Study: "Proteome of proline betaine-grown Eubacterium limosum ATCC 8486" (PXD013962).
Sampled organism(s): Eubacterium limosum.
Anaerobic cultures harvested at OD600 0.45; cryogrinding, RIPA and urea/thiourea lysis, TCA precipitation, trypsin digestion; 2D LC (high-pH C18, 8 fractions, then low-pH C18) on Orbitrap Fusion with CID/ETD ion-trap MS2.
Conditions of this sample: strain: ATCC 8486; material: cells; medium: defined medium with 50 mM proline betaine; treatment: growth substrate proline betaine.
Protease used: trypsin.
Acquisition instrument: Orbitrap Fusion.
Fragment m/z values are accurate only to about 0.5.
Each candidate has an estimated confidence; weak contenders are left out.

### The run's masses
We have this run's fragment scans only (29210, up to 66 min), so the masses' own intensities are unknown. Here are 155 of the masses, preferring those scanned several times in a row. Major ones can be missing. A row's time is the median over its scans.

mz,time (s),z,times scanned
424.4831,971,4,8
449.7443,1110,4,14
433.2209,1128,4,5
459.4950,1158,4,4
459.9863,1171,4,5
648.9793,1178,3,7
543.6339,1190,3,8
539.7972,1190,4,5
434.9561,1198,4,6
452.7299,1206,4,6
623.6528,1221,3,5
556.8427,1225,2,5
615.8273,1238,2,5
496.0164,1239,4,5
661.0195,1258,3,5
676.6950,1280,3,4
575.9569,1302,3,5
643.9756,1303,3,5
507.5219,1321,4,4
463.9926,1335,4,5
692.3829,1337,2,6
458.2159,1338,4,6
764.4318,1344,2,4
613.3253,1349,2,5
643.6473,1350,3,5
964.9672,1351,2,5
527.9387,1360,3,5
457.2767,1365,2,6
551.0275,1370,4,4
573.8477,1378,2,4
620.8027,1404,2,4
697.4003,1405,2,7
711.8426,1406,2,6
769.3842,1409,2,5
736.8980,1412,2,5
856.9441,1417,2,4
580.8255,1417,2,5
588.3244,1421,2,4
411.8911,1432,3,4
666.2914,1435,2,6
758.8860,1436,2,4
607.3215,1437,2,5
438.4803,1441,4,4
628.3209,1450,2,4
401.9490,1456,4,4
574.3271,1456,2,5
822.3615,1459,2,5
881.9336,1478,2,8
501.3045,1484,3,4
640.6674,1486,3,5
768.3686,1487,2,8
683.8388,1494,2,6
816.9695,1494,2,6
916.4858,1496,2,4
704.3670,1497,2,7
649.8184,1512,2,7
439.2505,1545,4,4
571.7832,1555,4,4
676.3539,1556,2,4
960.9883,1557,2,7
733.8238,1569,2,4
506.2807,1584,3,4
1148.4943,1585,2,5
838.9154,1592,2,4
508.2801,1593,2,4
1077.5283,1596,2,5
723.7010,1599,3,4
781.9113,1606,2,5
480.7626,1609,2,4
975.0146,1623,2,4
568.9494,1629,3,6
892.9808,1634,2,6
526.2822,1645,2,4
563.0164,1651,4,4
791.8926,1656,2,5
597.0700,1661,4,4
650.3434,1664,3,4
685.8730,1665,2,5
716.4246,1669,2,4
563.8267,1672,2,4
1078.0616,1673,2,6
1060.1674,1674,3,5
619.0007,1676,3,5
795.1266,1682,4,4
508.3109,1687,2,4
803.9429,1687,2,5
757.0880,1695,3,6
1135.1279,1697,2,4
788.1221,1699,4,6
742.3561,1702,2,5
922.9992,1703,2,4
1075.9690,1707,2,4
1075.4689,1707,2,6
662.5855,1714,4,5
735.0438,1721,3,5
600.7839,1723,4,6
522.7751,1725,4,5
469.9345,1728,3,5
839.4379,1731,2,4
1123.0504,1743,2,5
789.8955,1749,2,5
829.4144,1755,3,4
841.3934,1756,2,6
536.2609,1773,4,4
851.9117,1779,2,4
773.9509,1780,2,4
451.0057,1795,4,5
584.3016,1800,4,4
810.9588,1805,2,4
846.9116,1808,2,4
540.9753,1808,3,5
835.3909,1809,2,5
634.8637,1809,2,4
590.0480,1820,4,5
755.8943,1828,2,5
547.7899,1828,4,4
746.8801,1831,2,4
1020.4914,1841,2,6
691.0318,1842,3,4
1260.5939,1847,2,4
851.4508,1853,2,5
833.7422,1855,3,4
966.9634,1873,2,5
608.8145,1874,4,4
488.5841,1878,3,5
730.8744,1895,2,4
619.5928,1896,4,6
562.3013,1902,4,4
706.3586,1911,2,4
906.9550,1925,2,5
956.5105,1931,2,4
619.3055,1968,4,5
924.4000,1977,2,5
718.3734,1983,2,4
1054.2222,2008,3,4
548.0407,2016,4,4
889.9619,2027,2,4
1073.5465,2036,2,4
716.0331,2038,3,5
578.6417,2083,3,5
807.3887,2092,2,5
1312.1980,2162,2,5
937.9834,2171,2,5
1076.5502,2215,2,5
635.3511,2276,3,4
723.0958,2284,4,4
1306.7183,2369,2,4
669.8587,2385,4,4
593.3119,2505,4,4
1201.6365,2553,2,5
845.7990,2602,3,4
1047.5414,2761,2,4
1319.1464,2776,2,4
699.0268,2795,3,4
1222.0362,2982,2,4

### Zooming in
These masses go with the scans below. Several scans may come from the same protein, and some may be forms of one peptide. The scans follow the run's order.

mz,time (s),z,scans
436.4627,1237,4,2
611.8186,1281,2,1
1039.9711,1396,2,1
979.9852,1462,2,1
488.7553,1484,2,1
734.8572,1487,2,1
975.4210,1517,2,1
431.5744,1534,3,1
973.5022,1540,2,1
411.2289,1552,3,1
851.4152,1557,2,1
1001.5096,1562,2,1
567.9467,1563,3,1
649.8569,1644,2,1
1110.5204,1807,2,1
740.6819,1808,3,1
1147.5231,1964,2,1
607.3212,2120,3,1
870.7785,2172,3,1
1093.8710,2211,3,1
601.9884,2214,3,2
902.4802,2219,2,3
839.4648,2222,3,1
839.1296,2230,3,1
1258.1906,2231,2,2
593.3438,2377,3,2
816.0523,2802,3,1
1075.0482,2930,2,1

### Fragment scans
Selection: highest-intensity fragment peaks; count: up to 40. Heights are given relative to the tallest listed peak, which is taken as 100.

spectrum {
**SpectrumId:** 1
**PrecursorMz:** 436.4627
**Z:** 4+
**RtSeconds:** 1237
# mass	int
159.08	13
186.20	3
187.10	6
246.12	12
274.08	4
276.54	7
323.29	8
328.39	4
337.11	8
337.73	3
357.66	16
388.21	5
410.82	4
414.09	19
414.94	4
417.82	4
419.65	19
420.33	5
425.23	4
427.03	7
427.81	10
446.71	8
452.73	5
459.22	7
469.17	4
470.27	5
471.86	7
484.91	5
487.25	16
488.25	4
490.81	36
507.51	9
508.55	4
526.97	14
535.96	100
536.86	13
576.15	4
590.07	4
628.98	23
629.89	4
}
Explained peaks: 471.86 is y8 2+, 507.51 is y9 2+, 535.96 is y10 2+, 357.66 is y10 3+, 628.98 is y11 2+, 419.65 is y11 3+, 490.81 is y13 3+, 274.08 is b2, 388.21 is b3, 487.25 is b4, 246.12 is y2 or a2, 526.97 is y10-H2O 2+ or b9 2+, 159.08 is W immonium, 488.25 is b4 13C
Hits:
1. C[Carbamidomethyl]INVWGADHHGHIAR 0.99

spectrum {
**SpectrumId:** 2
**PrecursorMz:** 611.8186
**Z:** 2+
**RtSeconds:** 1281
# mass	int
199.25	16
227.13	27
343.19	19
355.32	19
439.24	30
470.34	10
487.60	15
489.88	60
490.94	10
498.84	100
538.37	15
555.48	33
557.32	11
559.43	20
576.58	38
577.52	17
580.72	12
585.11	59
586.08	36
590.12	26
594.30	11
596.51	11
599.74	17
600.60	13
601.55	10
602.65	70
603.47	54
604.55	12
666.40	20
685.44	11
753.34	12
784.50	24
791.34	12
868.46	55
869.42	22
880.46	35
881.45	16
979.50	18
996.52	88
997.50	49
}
Explained peaks: 439.24 is y3, 538.37 is y4, 666.40 is y6, 753.34 is y7, 868.46 is y8, 996.52 is y9, 498.84 is y9 2+, 555.48 is y10 2+, 227.13 is b2, 355.32 is b3, 470.34 is b4, 557.32 is b5, 685.44 is b7, 784.50 is b8, 979.50 is y9-NH3, 199.25 is a2, 602.65 is precursor-H2O 2+, 869.42 is y8 13C, 997.50 is y9 13C
Hits:
1. ILQDSGAVYEK 0.99

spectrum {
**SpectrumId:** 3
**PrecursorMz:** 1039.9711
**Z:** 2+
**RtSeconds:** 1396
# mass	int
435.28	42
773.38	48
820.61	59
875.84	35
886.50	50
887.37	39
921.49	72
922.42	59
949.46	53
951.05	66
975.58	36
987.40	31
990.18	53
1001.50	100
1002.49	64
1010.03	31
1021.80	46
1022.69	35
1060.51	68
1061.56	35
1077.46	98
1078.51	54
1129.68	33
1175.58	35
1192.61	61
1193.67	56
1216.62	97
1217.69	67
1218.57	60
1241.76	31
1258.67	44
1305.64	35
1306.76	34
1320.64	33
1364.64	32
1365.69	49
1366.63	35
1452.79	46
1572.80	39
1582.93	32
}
Explained peaks: 435.28 is y3, 820.61 is y8, 949.46 is y9, 1077.46 is y10, 1192.61 is y11, 1305.64 is y12, 1452.79 is y13, 921.49 is y16 2+, 990.18 is y17 2+, 773.38 is b6, 886.50 is b7, 1001.50 is b8, 1129.68 is b9, 1258.67 is b10, 1572.80 is b14, 1002.49 is b8 13C, 1078.51 is y10 13C, 1193.67 is y11 13C, 1306.76 is y12 13C
Hits:
1. VHMEEFIDQEGGAEAC[Carbamidomethyl]KK isolated at M+1 0.99

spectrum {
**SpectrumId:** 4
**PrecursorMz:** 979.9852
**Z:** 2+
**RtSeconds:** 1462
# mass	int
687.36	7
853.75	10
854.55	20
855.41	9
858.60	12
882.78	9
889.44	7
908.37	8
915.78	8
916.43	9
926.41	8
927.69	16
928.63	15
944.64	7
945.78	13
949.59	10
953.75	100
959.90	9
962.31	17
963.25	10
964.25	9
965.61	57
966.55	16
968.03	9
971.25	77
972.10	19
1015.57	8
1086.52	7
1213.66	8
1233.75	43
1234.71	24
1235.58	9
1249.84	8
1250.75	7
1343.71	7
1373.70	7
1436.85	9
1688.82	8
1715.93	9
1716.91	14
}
Explained peaks: 687.36 is y6, 1015.57 is y9, 1086.52 is y10, 1249.84 is y11, 915.78 is y16 2+, 944.64 is b8, 1343.71 is b12, 1715.93 is b15, 858.60 is b15 2+, 926.41 is b8-H2O, 916.43 is a8, 971.25 is precursor-H2O 2+, 1250.75 is y11 13C
Hits:
1. EKEHGEYATNIAMQLPK 0.90

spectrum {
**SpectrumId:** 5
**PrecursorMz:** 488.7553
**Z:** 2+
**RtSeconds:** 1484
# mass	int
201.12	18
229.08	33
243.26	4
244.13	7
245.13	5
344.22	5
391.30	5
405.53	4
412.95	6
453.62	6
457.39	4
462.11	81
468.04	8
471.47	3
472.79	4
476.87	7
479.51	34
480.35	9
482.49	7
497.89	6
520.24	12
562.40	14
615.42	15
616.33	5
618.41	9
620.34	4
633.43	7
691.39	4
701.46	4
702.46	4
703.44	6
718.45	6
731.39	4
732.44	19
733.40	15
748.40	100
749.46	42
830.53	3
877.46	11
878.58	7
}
Explained peaks: 391.30 is y3, 520.24 is y4, 633.43 is y5, 748.40 is y6, 877.46 is y7, 229.08 is b2, 344.22 is b3, 830.53 is b7, 615.42 is y5-H2O, 731.39 is y6-NH3, 201.12 is a2, 479.51 is precursor-H2O 2+, 749.46 is y6 13C, 878.58 is y7 13C
Hits:
1. VEDIELMK 0.99

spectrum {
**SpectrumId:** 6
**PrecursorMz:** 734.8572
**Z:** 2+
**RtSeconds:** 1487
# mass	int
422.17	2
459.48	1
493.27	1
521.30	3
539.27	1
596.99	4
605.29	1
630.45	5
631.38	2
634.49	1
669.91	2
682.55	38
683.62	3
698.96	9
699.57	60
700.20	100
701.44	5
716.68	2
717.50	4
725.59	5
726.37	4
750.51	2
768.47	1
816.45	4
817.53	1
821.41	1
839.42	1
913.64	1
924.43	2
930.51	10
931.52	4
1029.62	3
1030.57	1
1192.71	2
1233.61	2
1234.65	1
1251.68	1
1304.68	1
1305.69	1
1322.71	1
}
Explained peaks: 630.45 is y6, 816.45 is y8, 930.51 is y9, 1029.62 is y10, 596.99 is y11 2+, 839.42 is b7, 422.17 is b3-H2O, 521.30 is b4-H2O, 631.38 is y6 13C, 817.53 is y8 13C, 931.52 is y9 13C, 1030.57 is y10 13C
Hits:
1. EFYVNDAGNQIAK 0.99

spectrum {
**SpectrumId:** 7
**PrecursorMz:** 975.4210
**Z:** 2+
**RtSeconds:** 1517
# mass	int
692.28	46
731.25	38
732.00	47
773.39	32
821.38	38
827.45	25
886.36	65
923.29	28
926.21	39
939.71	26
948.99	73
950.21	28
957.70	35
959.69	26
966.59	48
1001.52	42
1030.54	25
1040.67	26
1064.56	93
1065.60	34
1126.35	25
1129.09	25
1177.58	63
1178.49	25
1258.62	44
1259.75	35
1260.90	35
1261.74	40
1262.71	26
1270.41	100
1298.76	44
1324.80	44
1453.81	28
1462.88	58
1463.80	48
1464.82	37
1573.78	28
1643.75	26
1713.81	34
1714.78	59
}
Explained peaks: 692.28 is y7, 821.38 is y8, 1064.56 is y10, 1177.58 is y11, 1324.80 is y12, 1453.81 is y13, 1713.81 is y15, 926.21 is y16 2+, 773.39 is b6, 886.36 is b7, 1001.52 is b8, 1258.62 is b10, 1643.75 is b15, 966.59 is precursor-H2O 2+, 1065.60 is y10 13C, 1178.49 is y11 13C, 1259.75 is b10 13C
Hits:
1. VHMEEFIDQEGGAEAC[Carbamidomethyl]K 0.99

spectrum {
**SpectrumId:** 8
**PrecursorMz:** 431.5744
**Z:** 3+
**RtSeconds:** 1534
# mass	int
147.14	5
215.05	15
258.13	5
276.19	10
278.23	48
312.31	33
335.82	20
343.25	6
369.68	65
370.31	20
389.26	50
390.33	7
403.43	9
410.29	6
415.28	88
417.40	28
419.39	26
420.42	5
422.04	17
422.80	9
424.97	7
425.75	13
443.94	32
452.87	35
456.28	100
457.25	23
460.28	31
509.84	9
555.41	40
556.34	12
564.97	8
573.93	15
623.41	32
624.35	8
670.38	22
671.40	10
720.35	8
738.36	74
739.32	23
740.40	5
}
Explained peaks: 147.14 is y1, 276.19 is y2, 389.26 is y3, 460.28 is y4, 623.41 is y5, 312.31 is y5 2+, 738.36 is y6, 369.68 is y6 2+, 419.39 is y7 2+, 343.25 is b3, 456.28 is b4, 555.41 is b5, 278.23 is b5 2+, 670.38 is b6, 335.82 is b6 2+, 417.40 is b7 2+, 452.87 is b8 2+, 258.13 is y2-H2O, 720.35 is y6-H2O, 410.29 is y7-H2O 2+, 443.94 is b8-H2O 2+, 564.97 is b10-H2O 2+, 573.93 is b10 2+ or y10-H2O 2+, 425.75 is precursor-H2O 3+, 390.33 is y3 13C, 457.25 is b4 13C, 556.34 is b5 13C, 624.35 is y5 13C, 671.40 is b6 13C, 739.32 is y6 13C
Hits:
1. KDVLVDYALEK 0.99

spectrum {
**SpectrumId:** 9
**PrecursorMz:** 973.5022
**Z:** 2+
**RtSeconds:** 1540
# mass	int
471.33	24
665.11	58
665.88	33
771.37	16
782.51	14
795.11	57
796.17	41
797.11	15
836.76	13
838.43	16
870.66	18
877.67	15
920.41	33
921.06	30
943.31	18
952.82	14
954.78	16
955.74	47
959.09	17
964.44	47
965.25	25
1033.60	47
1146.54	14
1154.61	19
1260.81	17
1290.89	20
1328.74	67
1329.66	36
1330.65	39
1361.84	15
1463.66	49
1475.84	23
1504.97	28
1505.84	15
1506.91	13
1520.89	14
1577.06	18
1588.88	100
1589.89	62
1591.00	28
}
Explained peaks: 471.33 is y5, 771.37 is y8, 870.66 is y9, 1033.60 is y10, 1146.54 is y11, 1260.81 is y12, 1361.84 is y13, 1577.06 is y16, 1290.89 is b13, 1475.84 is b15, 782.51 is b9-H2O, 964.44 is precursor-H2O 2+
Hits:
1. GVVNGGTTNIYVDGQPVAGK 0.90

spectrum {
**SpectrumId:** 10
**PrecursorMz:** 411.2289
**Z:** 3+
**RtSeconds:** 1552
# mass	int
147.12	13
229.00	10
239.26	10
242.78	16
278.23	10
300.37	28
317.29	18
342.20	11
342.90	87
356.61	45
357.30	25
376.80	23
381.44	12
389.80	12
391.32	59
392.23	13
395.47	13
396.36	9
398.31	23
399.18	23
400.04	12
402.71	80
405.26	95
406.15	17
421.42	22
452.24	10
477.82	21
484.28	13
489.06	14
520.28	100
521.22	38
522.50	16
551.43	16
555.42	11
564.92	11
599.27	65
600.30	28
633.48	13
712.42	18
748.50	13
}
Compared with scan 5, the neutral mass is about 255.17 Da heavier. Shared peaks include that scan's y3, y4, y5 and y6. Shifted by that mass: scan 5's b2 to 484.28 (b4 here), b3 to 599.27 (b5 here).
Explained peaks: 147.12 is y1, 278.23 is y2, 391.32 is y3, 520.28 is y4, 633.48 is y5, 317.29 is y5 2+, 748.50 is y6, 489.06 is y8 2+, 484.28 is b4, 242.78 is b4 2+, 599.27 is b5, 300.37 is b5 2+, 712.42 is b6, 356.61 is b6 2+, 421.42 is b7 2+, 477.82 is b8 2+, 405.26 is precursor-H2O 3+, 392.23 is y3 13C, 521.22 is y4 13C, 600.30 is b5 13C
Hits:
1. VRVEDIELMK 0.99

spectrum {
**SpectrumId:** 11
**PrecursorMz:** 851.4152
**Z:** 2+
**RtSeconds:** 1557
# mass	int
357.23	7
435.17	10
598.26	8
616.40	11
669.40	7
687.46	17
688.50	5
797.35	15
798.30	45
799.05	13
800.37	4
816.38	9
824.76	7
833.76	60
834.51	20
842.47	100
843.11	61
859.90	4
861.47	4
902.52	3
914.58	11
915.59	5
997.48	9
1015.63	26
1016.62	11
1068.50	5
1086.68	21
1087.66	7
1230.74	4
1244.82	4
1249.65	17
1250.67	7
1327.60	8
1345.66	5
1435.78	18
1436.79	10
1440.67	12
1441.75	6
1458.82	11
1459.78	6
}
Compared with scan 4, this peptide measures about 257.14 Da lighter. The peaks in common include that scan's y9, y10 and y11. Moved by the same mass: scan 4's b15 to 1458.82 (b13 here).
Explained peaks: 357.23 is y3, 800.37 is y7, 914.58 is y8, 1015.63 is y9, 1086.68 is y10, 1249.65 is y11, 1435.78 is y13, 902.52 is b8, 1345.66 is b12, 1458.82 is b13, 435.17 is b4-H2O, 598.26 is b5-H2O, 997.48 is b9-H2O, 1068.50 is b10-H2O, 1327.60 is b12-H2O, 1440.67 is b13-H2O, 616.40 is y5 or b5, 687.46 is y6 or b6, 842.47 is precursor-H2O 2+, 915.59 is y8 13C, 1016.62 is y9 13C, 1087.66 is y10 13C, 1250.67 is y11 13C, 1436.79 is y13 13C, 1459.78 is b13 13C
Hits:
1. EHGEYATNIAMQLPK 0.99

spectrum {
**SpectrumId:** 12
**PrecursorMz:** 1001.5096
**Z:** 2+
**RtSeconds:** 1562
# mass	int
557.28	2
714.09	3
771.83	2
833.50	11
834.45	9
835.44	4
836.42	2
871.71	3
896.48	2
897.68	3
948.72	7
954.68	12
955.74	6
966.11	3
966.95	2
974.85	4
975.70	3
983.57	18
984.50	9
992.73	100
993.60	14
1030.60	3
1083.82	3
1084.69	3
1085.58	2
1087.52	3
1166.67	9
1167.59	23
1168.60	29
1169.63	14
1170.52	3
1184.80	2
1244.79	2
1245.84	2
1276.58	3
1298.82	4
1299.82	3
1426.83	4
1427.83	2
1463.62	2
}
Explained peaks: 897.68 is y8, 954.68 is y9, 1083.82 is y10, 1184.80 is y11, 1298.82 is y12, 1426.83 is y13, 714.09 is y13 2+, 871.71 is y16 2+, 1166.67 is y11-H2O, 557.28 is b5-H2O, 1030.60 is b9-NH3, 1087.52 is b10-NH3, 955.74 is y9 13C, 1299.82 is y12 13C, 1427.83 is y13 13C
Hits:
1. QMAEDKNTEGPANLTLLR isolated at M+1 0.99

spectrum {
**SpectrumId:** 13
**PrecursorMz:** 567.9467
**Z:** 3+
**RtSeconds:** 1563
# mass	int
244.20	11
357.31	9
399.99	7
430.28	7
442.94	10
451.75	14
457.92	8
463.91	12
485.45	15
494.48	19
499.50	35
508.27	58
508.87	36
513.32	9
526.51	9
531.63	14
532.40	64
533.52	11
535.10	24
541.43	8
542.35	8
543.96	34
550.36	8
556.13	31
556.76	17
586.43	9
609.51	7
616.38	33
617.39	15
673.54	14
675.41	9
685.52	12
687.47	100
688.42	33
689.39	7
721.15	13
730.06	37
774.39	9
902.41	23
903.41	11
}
Explained peaks: 244.20 is y2, 357.31 is y3, 485.45 is y4, 616.38 is y5, 687.47 is y6, 457.92 is y8 2+, 902.41 is b8, 451.75 is b8 2+, 609.51 is b11 2+, 673.54 is b12 2+, 730.06 is b13 2+, 442.94 is b8-H2O 2+, 721.15 is b13-H2O 2+, 499.50 is b9-H2O 2+ or y9-H2O 2+, 508.27 is b9 2+ or y9 2+, 543.96 is b10 2+ or y10 2+, 617.39 is y5 13C, 688.42 is y6 13C, 903.41 is b8 13C
Hits:
1. EHGEYATNIAMQLPK 0.99

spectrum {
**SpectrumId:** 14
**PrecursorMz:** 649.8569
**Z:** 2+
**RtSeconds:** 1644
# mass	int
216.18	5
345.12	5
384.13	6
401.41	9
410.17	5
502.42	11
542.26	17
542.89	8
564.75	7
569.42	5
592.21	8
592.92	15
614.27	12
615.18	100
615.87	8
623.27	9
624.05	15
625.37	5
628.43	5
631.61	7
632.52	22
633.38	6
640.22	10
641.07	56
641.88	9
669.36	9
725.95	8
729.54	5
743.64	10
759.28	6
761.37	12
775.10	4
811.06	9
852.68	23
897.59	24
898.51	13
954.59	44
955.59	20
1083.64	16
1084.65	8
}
Explained peaks: 401.41 is y3, 502.42 is y4, 615.18 is y5, 729.54 is y6, 897.59 is y8, 954.59 is y9, 1083.64 is y10, 592.92 is y11 2+, 216.18 is b2, 345.12 is b3, 384.13 is b4-H2O, 542.26 is y10 2+ or a6, 641.07 is precursor-H2O 2+, 955.59 is y9 13C, 1084.65 is y10 13C
Hits:
1. NTEGPANLTLLR 0.99

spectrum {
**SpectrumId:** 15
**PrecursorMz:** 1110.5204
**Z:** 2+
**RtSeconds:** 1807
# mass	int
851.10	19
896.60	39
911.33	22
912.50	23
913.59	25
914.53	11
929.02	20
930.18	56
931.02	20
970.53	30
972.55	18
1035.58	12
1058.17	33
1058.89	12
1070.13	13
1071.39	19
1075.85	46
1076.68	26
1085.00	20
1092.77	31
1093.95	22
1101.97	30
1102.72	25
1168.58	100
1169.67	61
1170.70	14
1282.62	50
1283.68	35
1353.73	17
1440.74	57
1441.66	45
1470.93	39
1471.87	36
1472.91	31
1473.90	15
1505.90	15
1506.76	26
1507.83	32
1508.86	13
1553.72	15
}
Explained peaks: 913.59 is y8, 970.53 is y9, 1168.58 is y11, 1282.62 is y12, 1353.73 is y13, 1440.74 is y14, 1553.72 is y15, 851.10 is y16 2+, 1035.58 is b9-NH3, 1101.97 is precursor-H2O 2+, 914.53 is y8 13C, 1169.67 is y11 13C, 1283.68 is y12 13C, 1441.66 is y14 13C
Hits:
1. YNLEFISANPTGPMHMGNAR 0.99

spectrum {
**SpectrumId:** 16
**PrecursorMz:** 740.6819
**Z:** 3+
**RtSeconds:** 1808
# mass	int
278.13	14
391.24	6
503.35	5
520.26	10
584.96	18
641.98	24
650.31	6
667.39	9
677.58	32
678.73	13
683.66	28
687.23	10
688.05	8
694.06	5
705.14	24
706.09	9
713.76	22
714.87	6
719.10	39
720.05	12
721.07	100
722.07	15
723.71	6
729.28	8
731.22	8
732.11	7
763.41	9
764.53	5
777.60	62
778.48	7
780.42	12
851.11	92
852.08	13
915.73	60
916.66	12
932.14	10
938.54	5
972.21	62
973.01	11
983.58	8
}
Explained peaks: 584.96 is y11 2+, 641.98 is y12 2+, 677.58 is y13 2+, 721.07 is y14 2+, 777.60 is y15 2+, 851.11 is y16 2+, 915.73 is y17 2+, 972.21 is y18 2+, 278.13 is b2, 391.24 is b3, 520.26 is b4, 667.39 is b5, 780.42 is b6, 938.54 is b8, 503.35 is b4-NH3, 650.31 is b5-NH3, 763.41 is b6-NH3, 694.06 is b13-H2O 2+, 764.53 is b6-NH3 13C
Hits:
1. YNLEFISANPTGPMHMGNAR 0.90

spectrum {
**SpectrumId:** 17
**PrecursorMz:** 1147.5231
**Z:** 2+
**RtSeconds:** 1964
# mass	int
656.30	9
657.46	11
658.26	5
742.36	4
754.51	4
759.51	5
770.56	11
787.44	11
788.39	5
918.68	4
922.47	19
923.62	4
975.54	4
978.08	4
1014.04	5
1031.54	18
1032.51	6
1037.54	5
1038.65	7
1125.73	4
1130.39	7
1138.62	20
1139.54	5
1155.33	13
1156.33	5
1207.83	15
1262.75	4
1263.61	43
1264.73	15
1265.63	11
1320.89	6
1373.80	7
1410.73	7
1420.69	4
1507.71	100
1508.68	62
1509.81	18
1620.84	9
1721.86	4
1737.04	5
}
Explained peaks: 922.47 is y8, 1037.54 is y9, 1263.61 is y11, 1410.73 is y12, 1507.71 is y13, 754.51 is y13 2+, 1620.84 is y14, 787.44 is b7, 1031.54 is b9, 656.30 is b6-H2O, 759.51 is a7, 1138.62 is precursor-H2O 2+, 788.39 is b7 13C, 923.62 is y8 13C, 1032.51 is b9 13C, 1264.73 is y11 13C, 1508.68 is y13 13C
Hits:
1. QLMGEDIPFPEDGYQGNDIR 0.90

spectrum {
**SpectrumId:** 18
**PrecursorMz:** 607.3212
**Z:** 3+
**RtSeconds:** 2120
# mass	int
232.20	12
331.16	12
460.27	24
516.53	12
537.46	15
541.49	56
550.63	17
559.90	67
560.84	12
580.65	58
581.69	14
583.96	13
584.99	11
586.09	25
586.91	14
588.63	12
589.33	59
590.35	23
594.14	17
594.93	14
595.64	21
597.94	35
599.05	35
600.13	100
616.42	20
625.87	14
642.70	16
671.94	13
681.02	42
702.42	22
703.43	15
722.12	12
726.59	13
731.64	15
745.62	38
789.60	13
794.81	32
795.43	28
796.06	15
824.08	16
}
Explained peaks: 232.20 is y2, 331.16 is y3, 460.27 is y4, 589.33 is y5, 702.42 is y6, 516.53 is y9 2+, 789.60 is b7, 559.90 is b10 2+, 616.42 is b11 2+, 681.02 is b12 2+, 745.62 is b13 2+, 794.81 is b14 2+, 590.35 is y5 13C
Hits:
1. KGEM[Oxidation]ITLTDLIEEVGR 0.90

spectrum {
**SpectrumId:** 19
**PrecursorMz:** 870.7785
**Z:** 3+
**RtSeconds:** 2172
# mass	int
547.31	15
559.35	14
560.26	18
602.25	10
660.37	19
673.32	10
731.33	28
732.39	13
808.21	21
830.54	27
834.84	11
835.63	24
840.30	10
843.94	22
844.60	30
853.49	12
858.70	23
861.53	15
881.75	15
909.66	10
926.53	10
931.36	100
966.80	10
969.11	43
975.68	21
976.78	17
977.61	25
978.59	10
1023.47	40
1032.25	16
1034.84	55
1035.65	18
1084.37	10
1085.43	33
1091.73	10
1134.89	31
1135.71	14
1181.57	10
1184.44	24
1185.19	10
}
Explained peaks: 547.31 is y4, 660.37 is y5, 731.33 is y6, 830.54 is y7, 977.61 is y8, 926.53 is y16 2+, 1034.84 is y18 2+, 1134.89 is y20 2+, 1184.44 is y21 2+, 975.68 is b18 2+, 1032.25 is b19 2+, 853.49 is b8-H2O, 808.21 is b15-H2O 2+, 881.75 is b16-H2O 2+, 966.80 is b18-H2O 2+, 732.39 is y6 13C, 978.59 is y8 13C
Hits:
1. EIVSIDTIPDHVQNAFVAIEDQR isolated at M+1 0.90

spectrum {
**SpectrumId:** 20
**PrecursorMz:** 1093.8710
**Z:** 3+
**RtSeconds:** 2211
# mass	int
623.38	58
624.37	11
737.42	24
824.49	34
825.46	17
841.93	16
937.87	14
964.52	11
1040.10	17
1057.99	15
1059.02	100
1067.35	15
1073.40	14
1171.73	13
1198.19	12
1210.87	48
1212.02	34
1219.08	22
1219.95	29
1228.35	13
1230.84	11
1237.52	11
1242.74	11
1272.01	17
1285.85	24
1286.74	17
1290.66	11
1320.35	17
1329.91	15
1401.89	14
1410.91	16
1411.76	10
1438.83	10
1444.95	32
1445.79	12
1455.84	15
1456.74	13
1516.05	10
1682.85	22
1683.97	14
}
Explained peaks: no assignments
Hits: unidentified

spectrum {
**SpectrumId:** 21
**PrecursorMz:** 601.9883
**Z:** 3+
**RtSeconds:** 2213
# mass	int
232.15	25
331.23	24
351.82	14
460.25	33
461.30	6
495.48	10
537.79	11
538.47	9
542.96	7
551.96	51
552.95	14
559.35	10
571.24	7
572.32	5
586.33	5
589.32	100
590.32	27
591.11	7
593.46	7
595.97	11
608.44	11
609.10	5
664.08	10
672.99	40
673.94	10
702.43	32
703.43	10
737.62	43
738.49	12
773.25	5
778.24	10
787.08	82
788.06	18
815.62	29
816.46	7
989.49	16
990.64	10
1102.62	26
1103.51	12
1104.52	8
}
Compared with scan 18, this peptide measures about 16.00 Da lighter. The peaks in common include scan 18's y2, y3, y4, y5 and y6. Moved by the same mass, divided by the ion's charge: scan 18's b10 2+ to 551.96, b11 2+ to 608.44, b12 2+ to 672.99, b13 2+ to 737.62, b14 2+ to 787.08.
Explained peaks: 232.15 is y2, 331.23 is y3, 460.25 is y4, 589.32 is y5, 702.43 is y6, 351.82 is y6 2+, 559.35 is b5, 989.49 is b9, 495.48 is b9 2+, 1102.62 is b10, 551.96 is b10 2+, 608.44 is b11 2+, 672.99 is b12 2+, 737.62 is b13 2+, 787.08 is b14 2+, 571.24 is y5-H2O, 542.96 is b10-H2O 2+, 664.08 is b12-H2O 2+, 815.62 is b15 2+ or y7, 595.97 is precursor-H2O 3+, 461.30 is y4 13C, 590.32 is y5 13C, 703.43 is y6 13C, 990.64 is b9 13C, 1103.51 is b10 13C
Hits:
1. KGEMITLTDLIEEVGR 0.99

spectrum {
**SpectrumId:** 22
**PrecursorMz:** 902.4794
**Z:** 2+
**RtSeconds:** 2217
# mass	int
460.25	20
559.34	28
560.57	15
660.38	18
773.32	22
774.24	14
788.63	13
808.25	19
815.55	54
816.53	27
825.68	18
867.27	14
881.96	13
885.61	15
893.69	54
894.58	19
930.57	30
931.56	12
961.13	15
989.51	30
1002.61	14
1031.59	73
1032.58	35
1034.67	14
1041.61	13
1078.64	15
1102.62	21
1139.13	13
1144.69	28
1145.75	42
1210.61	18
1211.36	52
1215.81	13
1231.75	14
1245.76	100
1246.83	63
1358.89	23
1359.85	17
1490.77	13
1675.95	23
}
The same neutral mass as scan 21, in a different charge state and at about the same time. Recurring here: scan 21's b5, b9, b10 and y4.
Explained peaks: 460.25 is y4, 815.55 is y7, 930.57 is y8, 1031.59 is y9, 1144.69 is y10, 1245.76 is y11, 1358.89 is y12, 1675.95 is y15, 559.34 is b5, 660.38 is b6, 989.51 is b9, 1102.62 is b10, 1215.81 is b11, 893.69 is precursor-H2O 2+, 816.53 is y7 13C, 931.56 is y8 13C, 1032.58 is y9 13C, 1246.83 is y11 13C, 1359.85 is y12 13C
Hits:
1. KGEMITLTDLIEEVGR 0.99

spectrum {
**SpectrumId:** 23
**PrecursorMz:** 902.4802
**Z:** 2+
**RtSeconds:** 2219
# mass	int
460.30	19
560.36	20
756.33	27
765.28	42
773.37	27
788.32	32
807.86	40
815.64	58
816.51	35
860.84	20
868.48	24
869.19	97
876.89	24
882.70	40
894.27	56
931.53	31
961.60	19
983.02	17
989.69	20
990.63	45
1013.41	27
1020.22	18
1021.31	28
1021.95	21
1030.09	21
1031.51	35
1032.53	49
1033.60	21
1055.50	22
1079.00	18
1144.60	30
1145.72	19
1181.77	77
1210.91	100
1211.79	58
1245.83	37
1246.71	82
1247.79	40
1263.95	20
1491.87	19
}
The same precursor as scan 22 and at about the same time. Recurring here: that scan's y4, y9, y10 and y11.
Explained peaks: 460.30 is y4, 1031.51 is y9, 1144.60 is y10, 1245.83 is y11, 773.37 is b7, 756.33 is b7-NH3, 815.64 is b15 2+ or y7, 894.27 is precursor-NH3 2+, 1145.72 is y10 13C
Hits:
1. KGEMITLTDLIEEVGR 0.90

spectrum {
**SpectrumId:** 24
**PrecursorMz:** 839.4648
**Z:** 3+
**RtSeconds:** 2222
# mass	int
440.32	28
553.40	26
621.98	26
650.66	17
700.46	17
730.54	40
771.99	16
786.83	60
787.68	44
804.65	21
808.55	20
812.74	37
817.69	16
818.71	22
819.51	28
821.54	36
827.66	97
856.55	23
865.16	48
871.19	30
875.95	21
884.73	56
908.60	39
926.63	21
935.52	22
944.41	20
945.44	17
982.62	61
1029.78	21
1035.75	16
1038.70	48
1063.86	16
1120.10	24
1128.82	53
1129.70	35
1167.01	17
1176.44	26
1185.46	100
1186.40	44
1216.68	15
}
Explained peaks: 730.54 is y6, 621.98 is y12 2+, 650.66 is y13 2+, 865.16 is y18 2+, 908.60 is y19 2+, 1038.70 is y21 2+, 440.32 is b5, 553.40 is b6, 700.46 is b7, 1216.68 is b13, 786.83 is b18 2+, 1128.82 is b24 2+, 1185.46 is b25 2+, 926.63 is y8-H2O, 1029.78 is y21-H2O 2+, 884.73 is b20-H2O 2+, 1176.44 is b25-H2O 2+, 944.41 is b21 2+ or y8
Hits:
1. AIVGVLFSGGSLDGPGGSTITQQLIK isolated at M+1 0.90

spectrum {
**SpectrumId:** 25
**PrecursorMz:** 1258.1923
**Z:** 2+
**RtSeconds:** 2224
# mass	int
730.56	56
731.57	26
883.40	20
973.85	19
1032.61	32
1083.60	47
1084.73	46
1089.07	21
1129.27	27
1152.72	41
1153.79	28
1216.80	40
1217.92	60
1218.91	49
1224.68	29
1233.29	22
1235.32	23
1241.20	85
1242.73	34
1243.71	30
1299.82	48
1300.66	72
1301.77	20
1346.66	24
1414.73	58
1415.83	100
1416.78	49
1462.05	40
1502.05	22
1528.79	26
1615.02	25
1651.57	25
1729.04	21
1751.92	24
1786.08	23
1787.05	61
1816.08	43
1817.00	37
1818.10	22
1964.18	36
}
Explained peaks: 730.56 is y6, 1242.73 is y12, 1299.82 is y13, 1414.73 is y14, 1615.02 is y16, 1729.04 is y18, 1816.08 is y19, 1216.80 is b13, 1786.08 is b20, 1224.68 is y12-H2O, 883.40 is b10-H2O, 1083.60 is b12-H2O, 731.57 is y6 13C, 1243.71 is y12 13C, 1817.00 is y19 13C
Hits:
1. AIVGVLFSGGSLDGPGGSTITQQLIK 0.90

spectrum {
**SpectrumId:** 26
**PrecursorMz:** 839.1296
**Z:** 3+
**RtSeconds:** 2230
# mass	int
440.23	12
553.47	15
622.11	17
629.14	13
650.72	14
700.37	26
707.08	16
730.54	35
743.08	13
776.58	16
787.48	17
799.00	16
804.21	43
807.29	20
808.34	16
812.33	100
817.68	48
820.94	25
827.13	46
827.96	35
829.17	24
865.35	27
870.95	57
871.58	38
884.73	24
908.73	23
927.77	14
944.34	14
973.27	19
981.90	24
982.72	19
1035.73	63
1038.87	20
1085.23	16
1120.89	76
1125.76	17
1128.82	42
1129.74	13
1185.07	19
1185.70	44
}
Explained peaks: 730.54 is y6, 622.11 is y12 2+, 650.72 is y13 2+, 865.35 is y18 2+, 908.73 is y19 2+, 981.90 is y20 2+, 1038.87 is y21 2+, 440.23 is b5, 553.47 is b6, 700.37 is b7, 787.48 is b8, 743.08 is b17 2+, 1128.82 is b24 2+, 1185.07 is b25 2+, 799.00 is y16-H2O 2+, 884.73 is b20-H2O 2+, 944.34 is b21 2+ or y8
Hits:
1. AIVGVLFSGGSLDGPGGSTITQQLIK 0.90

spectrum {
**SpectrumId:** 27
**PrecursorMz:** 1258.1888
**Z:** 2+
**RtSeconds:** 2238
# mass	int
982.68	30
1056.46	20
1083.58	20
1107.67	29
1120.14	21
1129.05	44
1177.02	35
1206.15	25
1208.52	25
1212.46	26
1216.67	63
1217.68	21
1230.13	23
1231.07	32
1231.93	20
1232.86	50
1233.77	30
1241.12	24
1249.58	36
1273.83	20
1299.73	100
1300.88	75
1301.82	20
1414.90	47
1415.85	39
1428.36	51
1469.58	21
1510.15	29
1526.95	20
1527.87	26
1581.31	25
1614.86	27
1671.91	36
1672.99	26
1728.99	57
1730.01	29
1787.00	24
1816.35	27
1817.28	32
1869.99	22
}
The same precursor as scan 25 and at about the same time. The peaks in common include that scan's b13, y13, y14, y16 and y18.
Explained peaks: 1299.73 is y13, 1414.90 is y14, 1527.87 is y15, 1614.86 is y16, 1671.91 is y17, 1728.99 is y18, 1216.67 is b13, 1273.83 is b14, 1107.67 is y23-H2O 2+, 1083.58 is b12-H2O, 1249.58 is precursor-H2O 2+, 1217.68 is b13 13C, 1300.88 is y13 13C, 1415.85 is y14 13C, 1672.99 is y17 13C, 1730.01 is y18 13C
Hits:
1. AIVGVLFSGGSLDGPGGSTITQQLIK 0.90

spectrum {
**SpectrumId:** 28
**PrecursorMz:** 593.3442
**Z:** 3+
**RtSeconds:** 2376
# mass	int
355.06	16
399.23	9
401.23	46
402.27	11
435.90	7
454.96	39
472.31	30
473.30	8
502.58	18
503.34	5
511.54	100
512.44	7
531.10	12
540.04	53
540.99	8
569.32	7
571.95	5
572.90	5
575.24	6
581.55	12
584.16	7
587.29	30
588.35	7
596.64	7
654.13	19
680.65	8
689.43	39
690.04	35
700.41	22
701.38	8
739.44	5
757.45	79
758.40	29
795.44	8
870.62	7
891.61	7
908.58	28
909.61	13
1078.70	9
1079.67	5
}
Explained peaks: 401.23 is y3, 472.31 is y4, 587.29 is y5, 700.41 is y6, 757.45 is y7, 870.62 is y8, 435.90 is y8 2+, 795.44 is b8, 908.58 is b9, 454.96 is b9 2+, 511.54 is b10 2+, 1078.70 is b11, 540.04 is b11 2+, 596.64 is b12 2+, 654.13 is b13 2+, 689.43 is b14 2+, 569.32 is y5-H2O, 739.44 is y7-H2O, 891.61 is b9-NH3, 502.58 is b10-H2O 2+, 531.10 is b11-H2O 2+, 680.65 is b14-H2O 2+, 402.27 is y3 13C, 473.30 is y4 13C, 588.35 is y5 13C, 701.38 is y6 13C, 758.40 is y7 13C, 909.61 is b9 13C, 1079.67 is b11 13C
Hits:
1. QVLANVLGILGIDAPER 0.90

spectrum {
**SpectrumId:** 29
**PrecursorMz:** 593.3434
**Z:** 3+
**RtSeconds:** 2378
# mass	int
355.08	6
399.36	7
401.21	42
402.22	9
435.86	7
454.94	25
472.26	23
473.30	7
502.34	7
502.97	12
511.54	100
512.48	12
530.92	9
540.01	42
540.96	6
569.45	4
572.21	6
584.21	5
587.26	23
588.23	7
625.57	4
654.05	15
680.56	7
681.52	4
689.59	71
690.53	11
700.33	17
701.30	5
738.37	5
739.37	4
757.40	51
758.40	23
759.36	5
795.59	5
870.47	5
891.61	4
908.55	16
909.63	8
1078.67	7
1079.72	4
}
The same precursor as scan 28 and at about the same time. The peaks in common include scan 28's b14 2+, y3, y4, y5, y6, y7, y8 and y8 2+.
Explained peaks: 401.21 is y3, 472.26 is y4, 587.26 is y5, 700.33 is y6, 757.40 is y7, 870.47 is y8, 435.86 is y8 2+, 738.37 is b7, 795.59 is b8, 908.55 is b9, 454.94 is b9 2+, 511.54 is b10 2+, 1078.67 is b11, 540.01 is b11 2+, 654.05 is b13 2+, 689.59 is b14 2+, 502.34 is b10-H2O 2+, 530.92 is b11-H2O 2+, 680.56 is b14-H2O 2+, 402.22 is y3 13C, 473.30 is y4 13C, 588.23 is y5 13C, 701.30 is y6 13C, 758.40 is y7 13C, 909.63 is b9 13C, 1079.72 is b11 13C
Hits:
1. QVLANVLGILGIDAPER 0.99

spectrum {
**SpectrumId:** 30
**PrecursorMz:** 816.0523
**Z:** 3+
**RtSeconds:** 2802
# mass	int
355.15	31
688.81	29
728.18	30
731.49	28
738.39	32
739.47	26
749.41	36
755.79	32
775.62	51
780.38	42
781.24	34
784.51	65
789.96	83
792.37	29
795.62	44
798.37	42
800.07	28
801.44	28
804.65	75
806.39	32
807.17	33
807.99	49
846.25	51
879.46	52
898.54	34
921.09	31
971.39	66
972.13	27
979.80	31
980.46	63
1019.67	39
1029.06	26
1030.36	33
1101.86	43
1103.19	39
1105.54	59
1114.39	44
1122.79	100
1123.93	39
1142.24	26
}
Explained peaks: 738.39 is y6, 728.18 is y12 2+, 784.51 is y13 2+, 898.54 is y15 2+, 980.46 is y16 2+, 1122.79 is y18 2+, 780.38 is b6, 879.46 is b7, 1105.54 is b9
Hits:
1. SDWVYEVLLEIETMQENYGK 0.90

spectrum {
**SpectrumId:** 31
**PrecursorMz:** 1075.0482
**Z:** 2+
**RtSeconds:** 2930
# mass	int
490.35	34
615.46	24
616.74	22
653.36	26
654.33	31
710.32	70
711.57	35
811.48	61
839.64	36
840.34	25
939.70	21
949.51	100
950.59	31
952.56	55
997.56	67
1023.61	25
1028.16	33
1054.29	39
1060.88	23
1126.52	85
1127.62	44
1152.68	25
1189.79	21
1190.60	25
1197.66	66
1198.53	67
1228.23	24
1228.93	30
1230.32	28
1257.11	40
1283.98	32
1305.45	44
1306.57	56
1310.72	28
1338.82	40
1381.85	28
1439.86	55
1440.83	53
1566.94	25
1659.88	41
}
Explained peaks: 490.35 is y4, 653.36 is y5, 710.32 is y6, 811.48 is y7, 997.56 is y8, 1126.52 is y9, 1197.66 is y10, 1310.72 is y11, 1381.85 is y12, 840.34 is y15 2+, 839.64 is b10, 952.56 is b11, 1023.61 is b12, 1152.68 is b13, 1338.82 is b14, 1439.86 is b15, 1659.88 is b17, 1127.62 is y9 13C, 1440.83 is b15 13C
Hits:
1. GGAIGDILAAIAEWTGYDVTR 0.90

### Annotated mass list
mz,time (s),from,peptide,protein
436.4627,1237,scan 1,C[Carbamidomethyl]INVWGADHHGHIAR,argS
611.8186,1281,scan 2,ILQDSGAVYEK,argS
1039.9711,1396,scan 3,VHMEEFIDQEGGAEAC[Carbamidomethyl]KK isolated at M+1,argS
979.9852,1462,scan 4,EKEHGEYATNIAMQLPK,argS
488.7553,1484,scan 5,VEDIELMK,argS
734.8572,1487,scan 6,EFYVNDAGNQIAK,argS
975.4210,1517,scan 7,VHMEEFIDQEGGAEAC[Carbamidomethyl]K,argS
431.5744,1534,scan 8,KDVLVDYALEK,argS
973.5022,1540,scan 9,GVVNGGTTNIYVDGQPVAGK,Penicillin-binding protein 1A (A0AAC9W4T1)
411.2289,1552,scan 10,VRVEDIELMK,argS
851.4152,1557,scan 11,EHGEYATNIAMQLPK,argS
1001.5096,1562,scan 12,QMAEDKNTEGPANLTLLR isolated at M+1,argS
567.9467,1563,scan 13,EHGEYATNIAMQLPK,argS
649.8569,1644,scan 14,NTEGPANLTLLR,argS
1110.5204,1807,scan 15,YNLEFISANPTGPMHMGNAR,argS
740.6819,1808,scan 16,YNLEFISANPTGPMHMGNAR,argS
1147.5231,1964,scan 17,QLMGEDIPFPEDGYQGNDIR,argS
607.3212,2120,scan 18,KGEM[Oxidation]ITLTDLIEEVGR,argS
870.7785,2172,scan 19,EIVSIDTIPDHVQNAFVAIEDQR isolated at M+1,Penicillin-binding protein 1A (A0AAC9W4T1)
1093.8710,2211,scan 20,no label,-
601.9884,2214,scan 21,KGEMITLTDLIEEVGR,argS
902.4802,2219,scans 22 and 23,KGEMITLTDLIEEVGR,argS
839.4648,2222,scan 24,AIVGVLFSGGSLDGPGGSTITQQLIK isolated at M+1,Penicillin-binding protein 1A (A0AAC9W4T1)
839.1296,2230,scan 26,AIVGVLFSGGSLDGPGGSTITQQLIK,Penicillin-binding protein 1A (A0AAC9W4T1)
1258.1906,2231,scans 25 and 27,AIVGVLFSGGSLDGPGGSTITQQLIK,Penicillin-binding protein 1A (A0AAC9W4T1)
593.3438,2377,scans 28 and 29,QVLANVLGILGIDAPER,argS
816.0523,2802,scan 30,SDWVYEVLLEIETMQENYGK,argS
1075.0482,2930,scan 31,GGAIGDILAAIAEWTGYDVTR,argS

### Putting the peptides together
- Scans 1, 2, 3, 4, 5, 6, 7, 8, 10, 11, 12, 13, 14, 15, 16, 17, 18, 21, 22, 23, 28, 29, 30 and 31: 18 peptides of Arginine--tRNA ligase (argS, A0AAC9QSX0). These scans cover residues 43-59, 100-119, 128-181, 192-229, 239-249, 286-296, 344-358, 396-411, 459-476, 526-535 and 546-562 of its 563 residues.
- Scans 9, 19, 24, 25, 26 and 27: 3 peptides of Penicillin-binding protein 1A (B2M23_19900, A0AAC9W4T1). These scans cover residues 119-141, 156-181 and 627-646 of its 940 residues.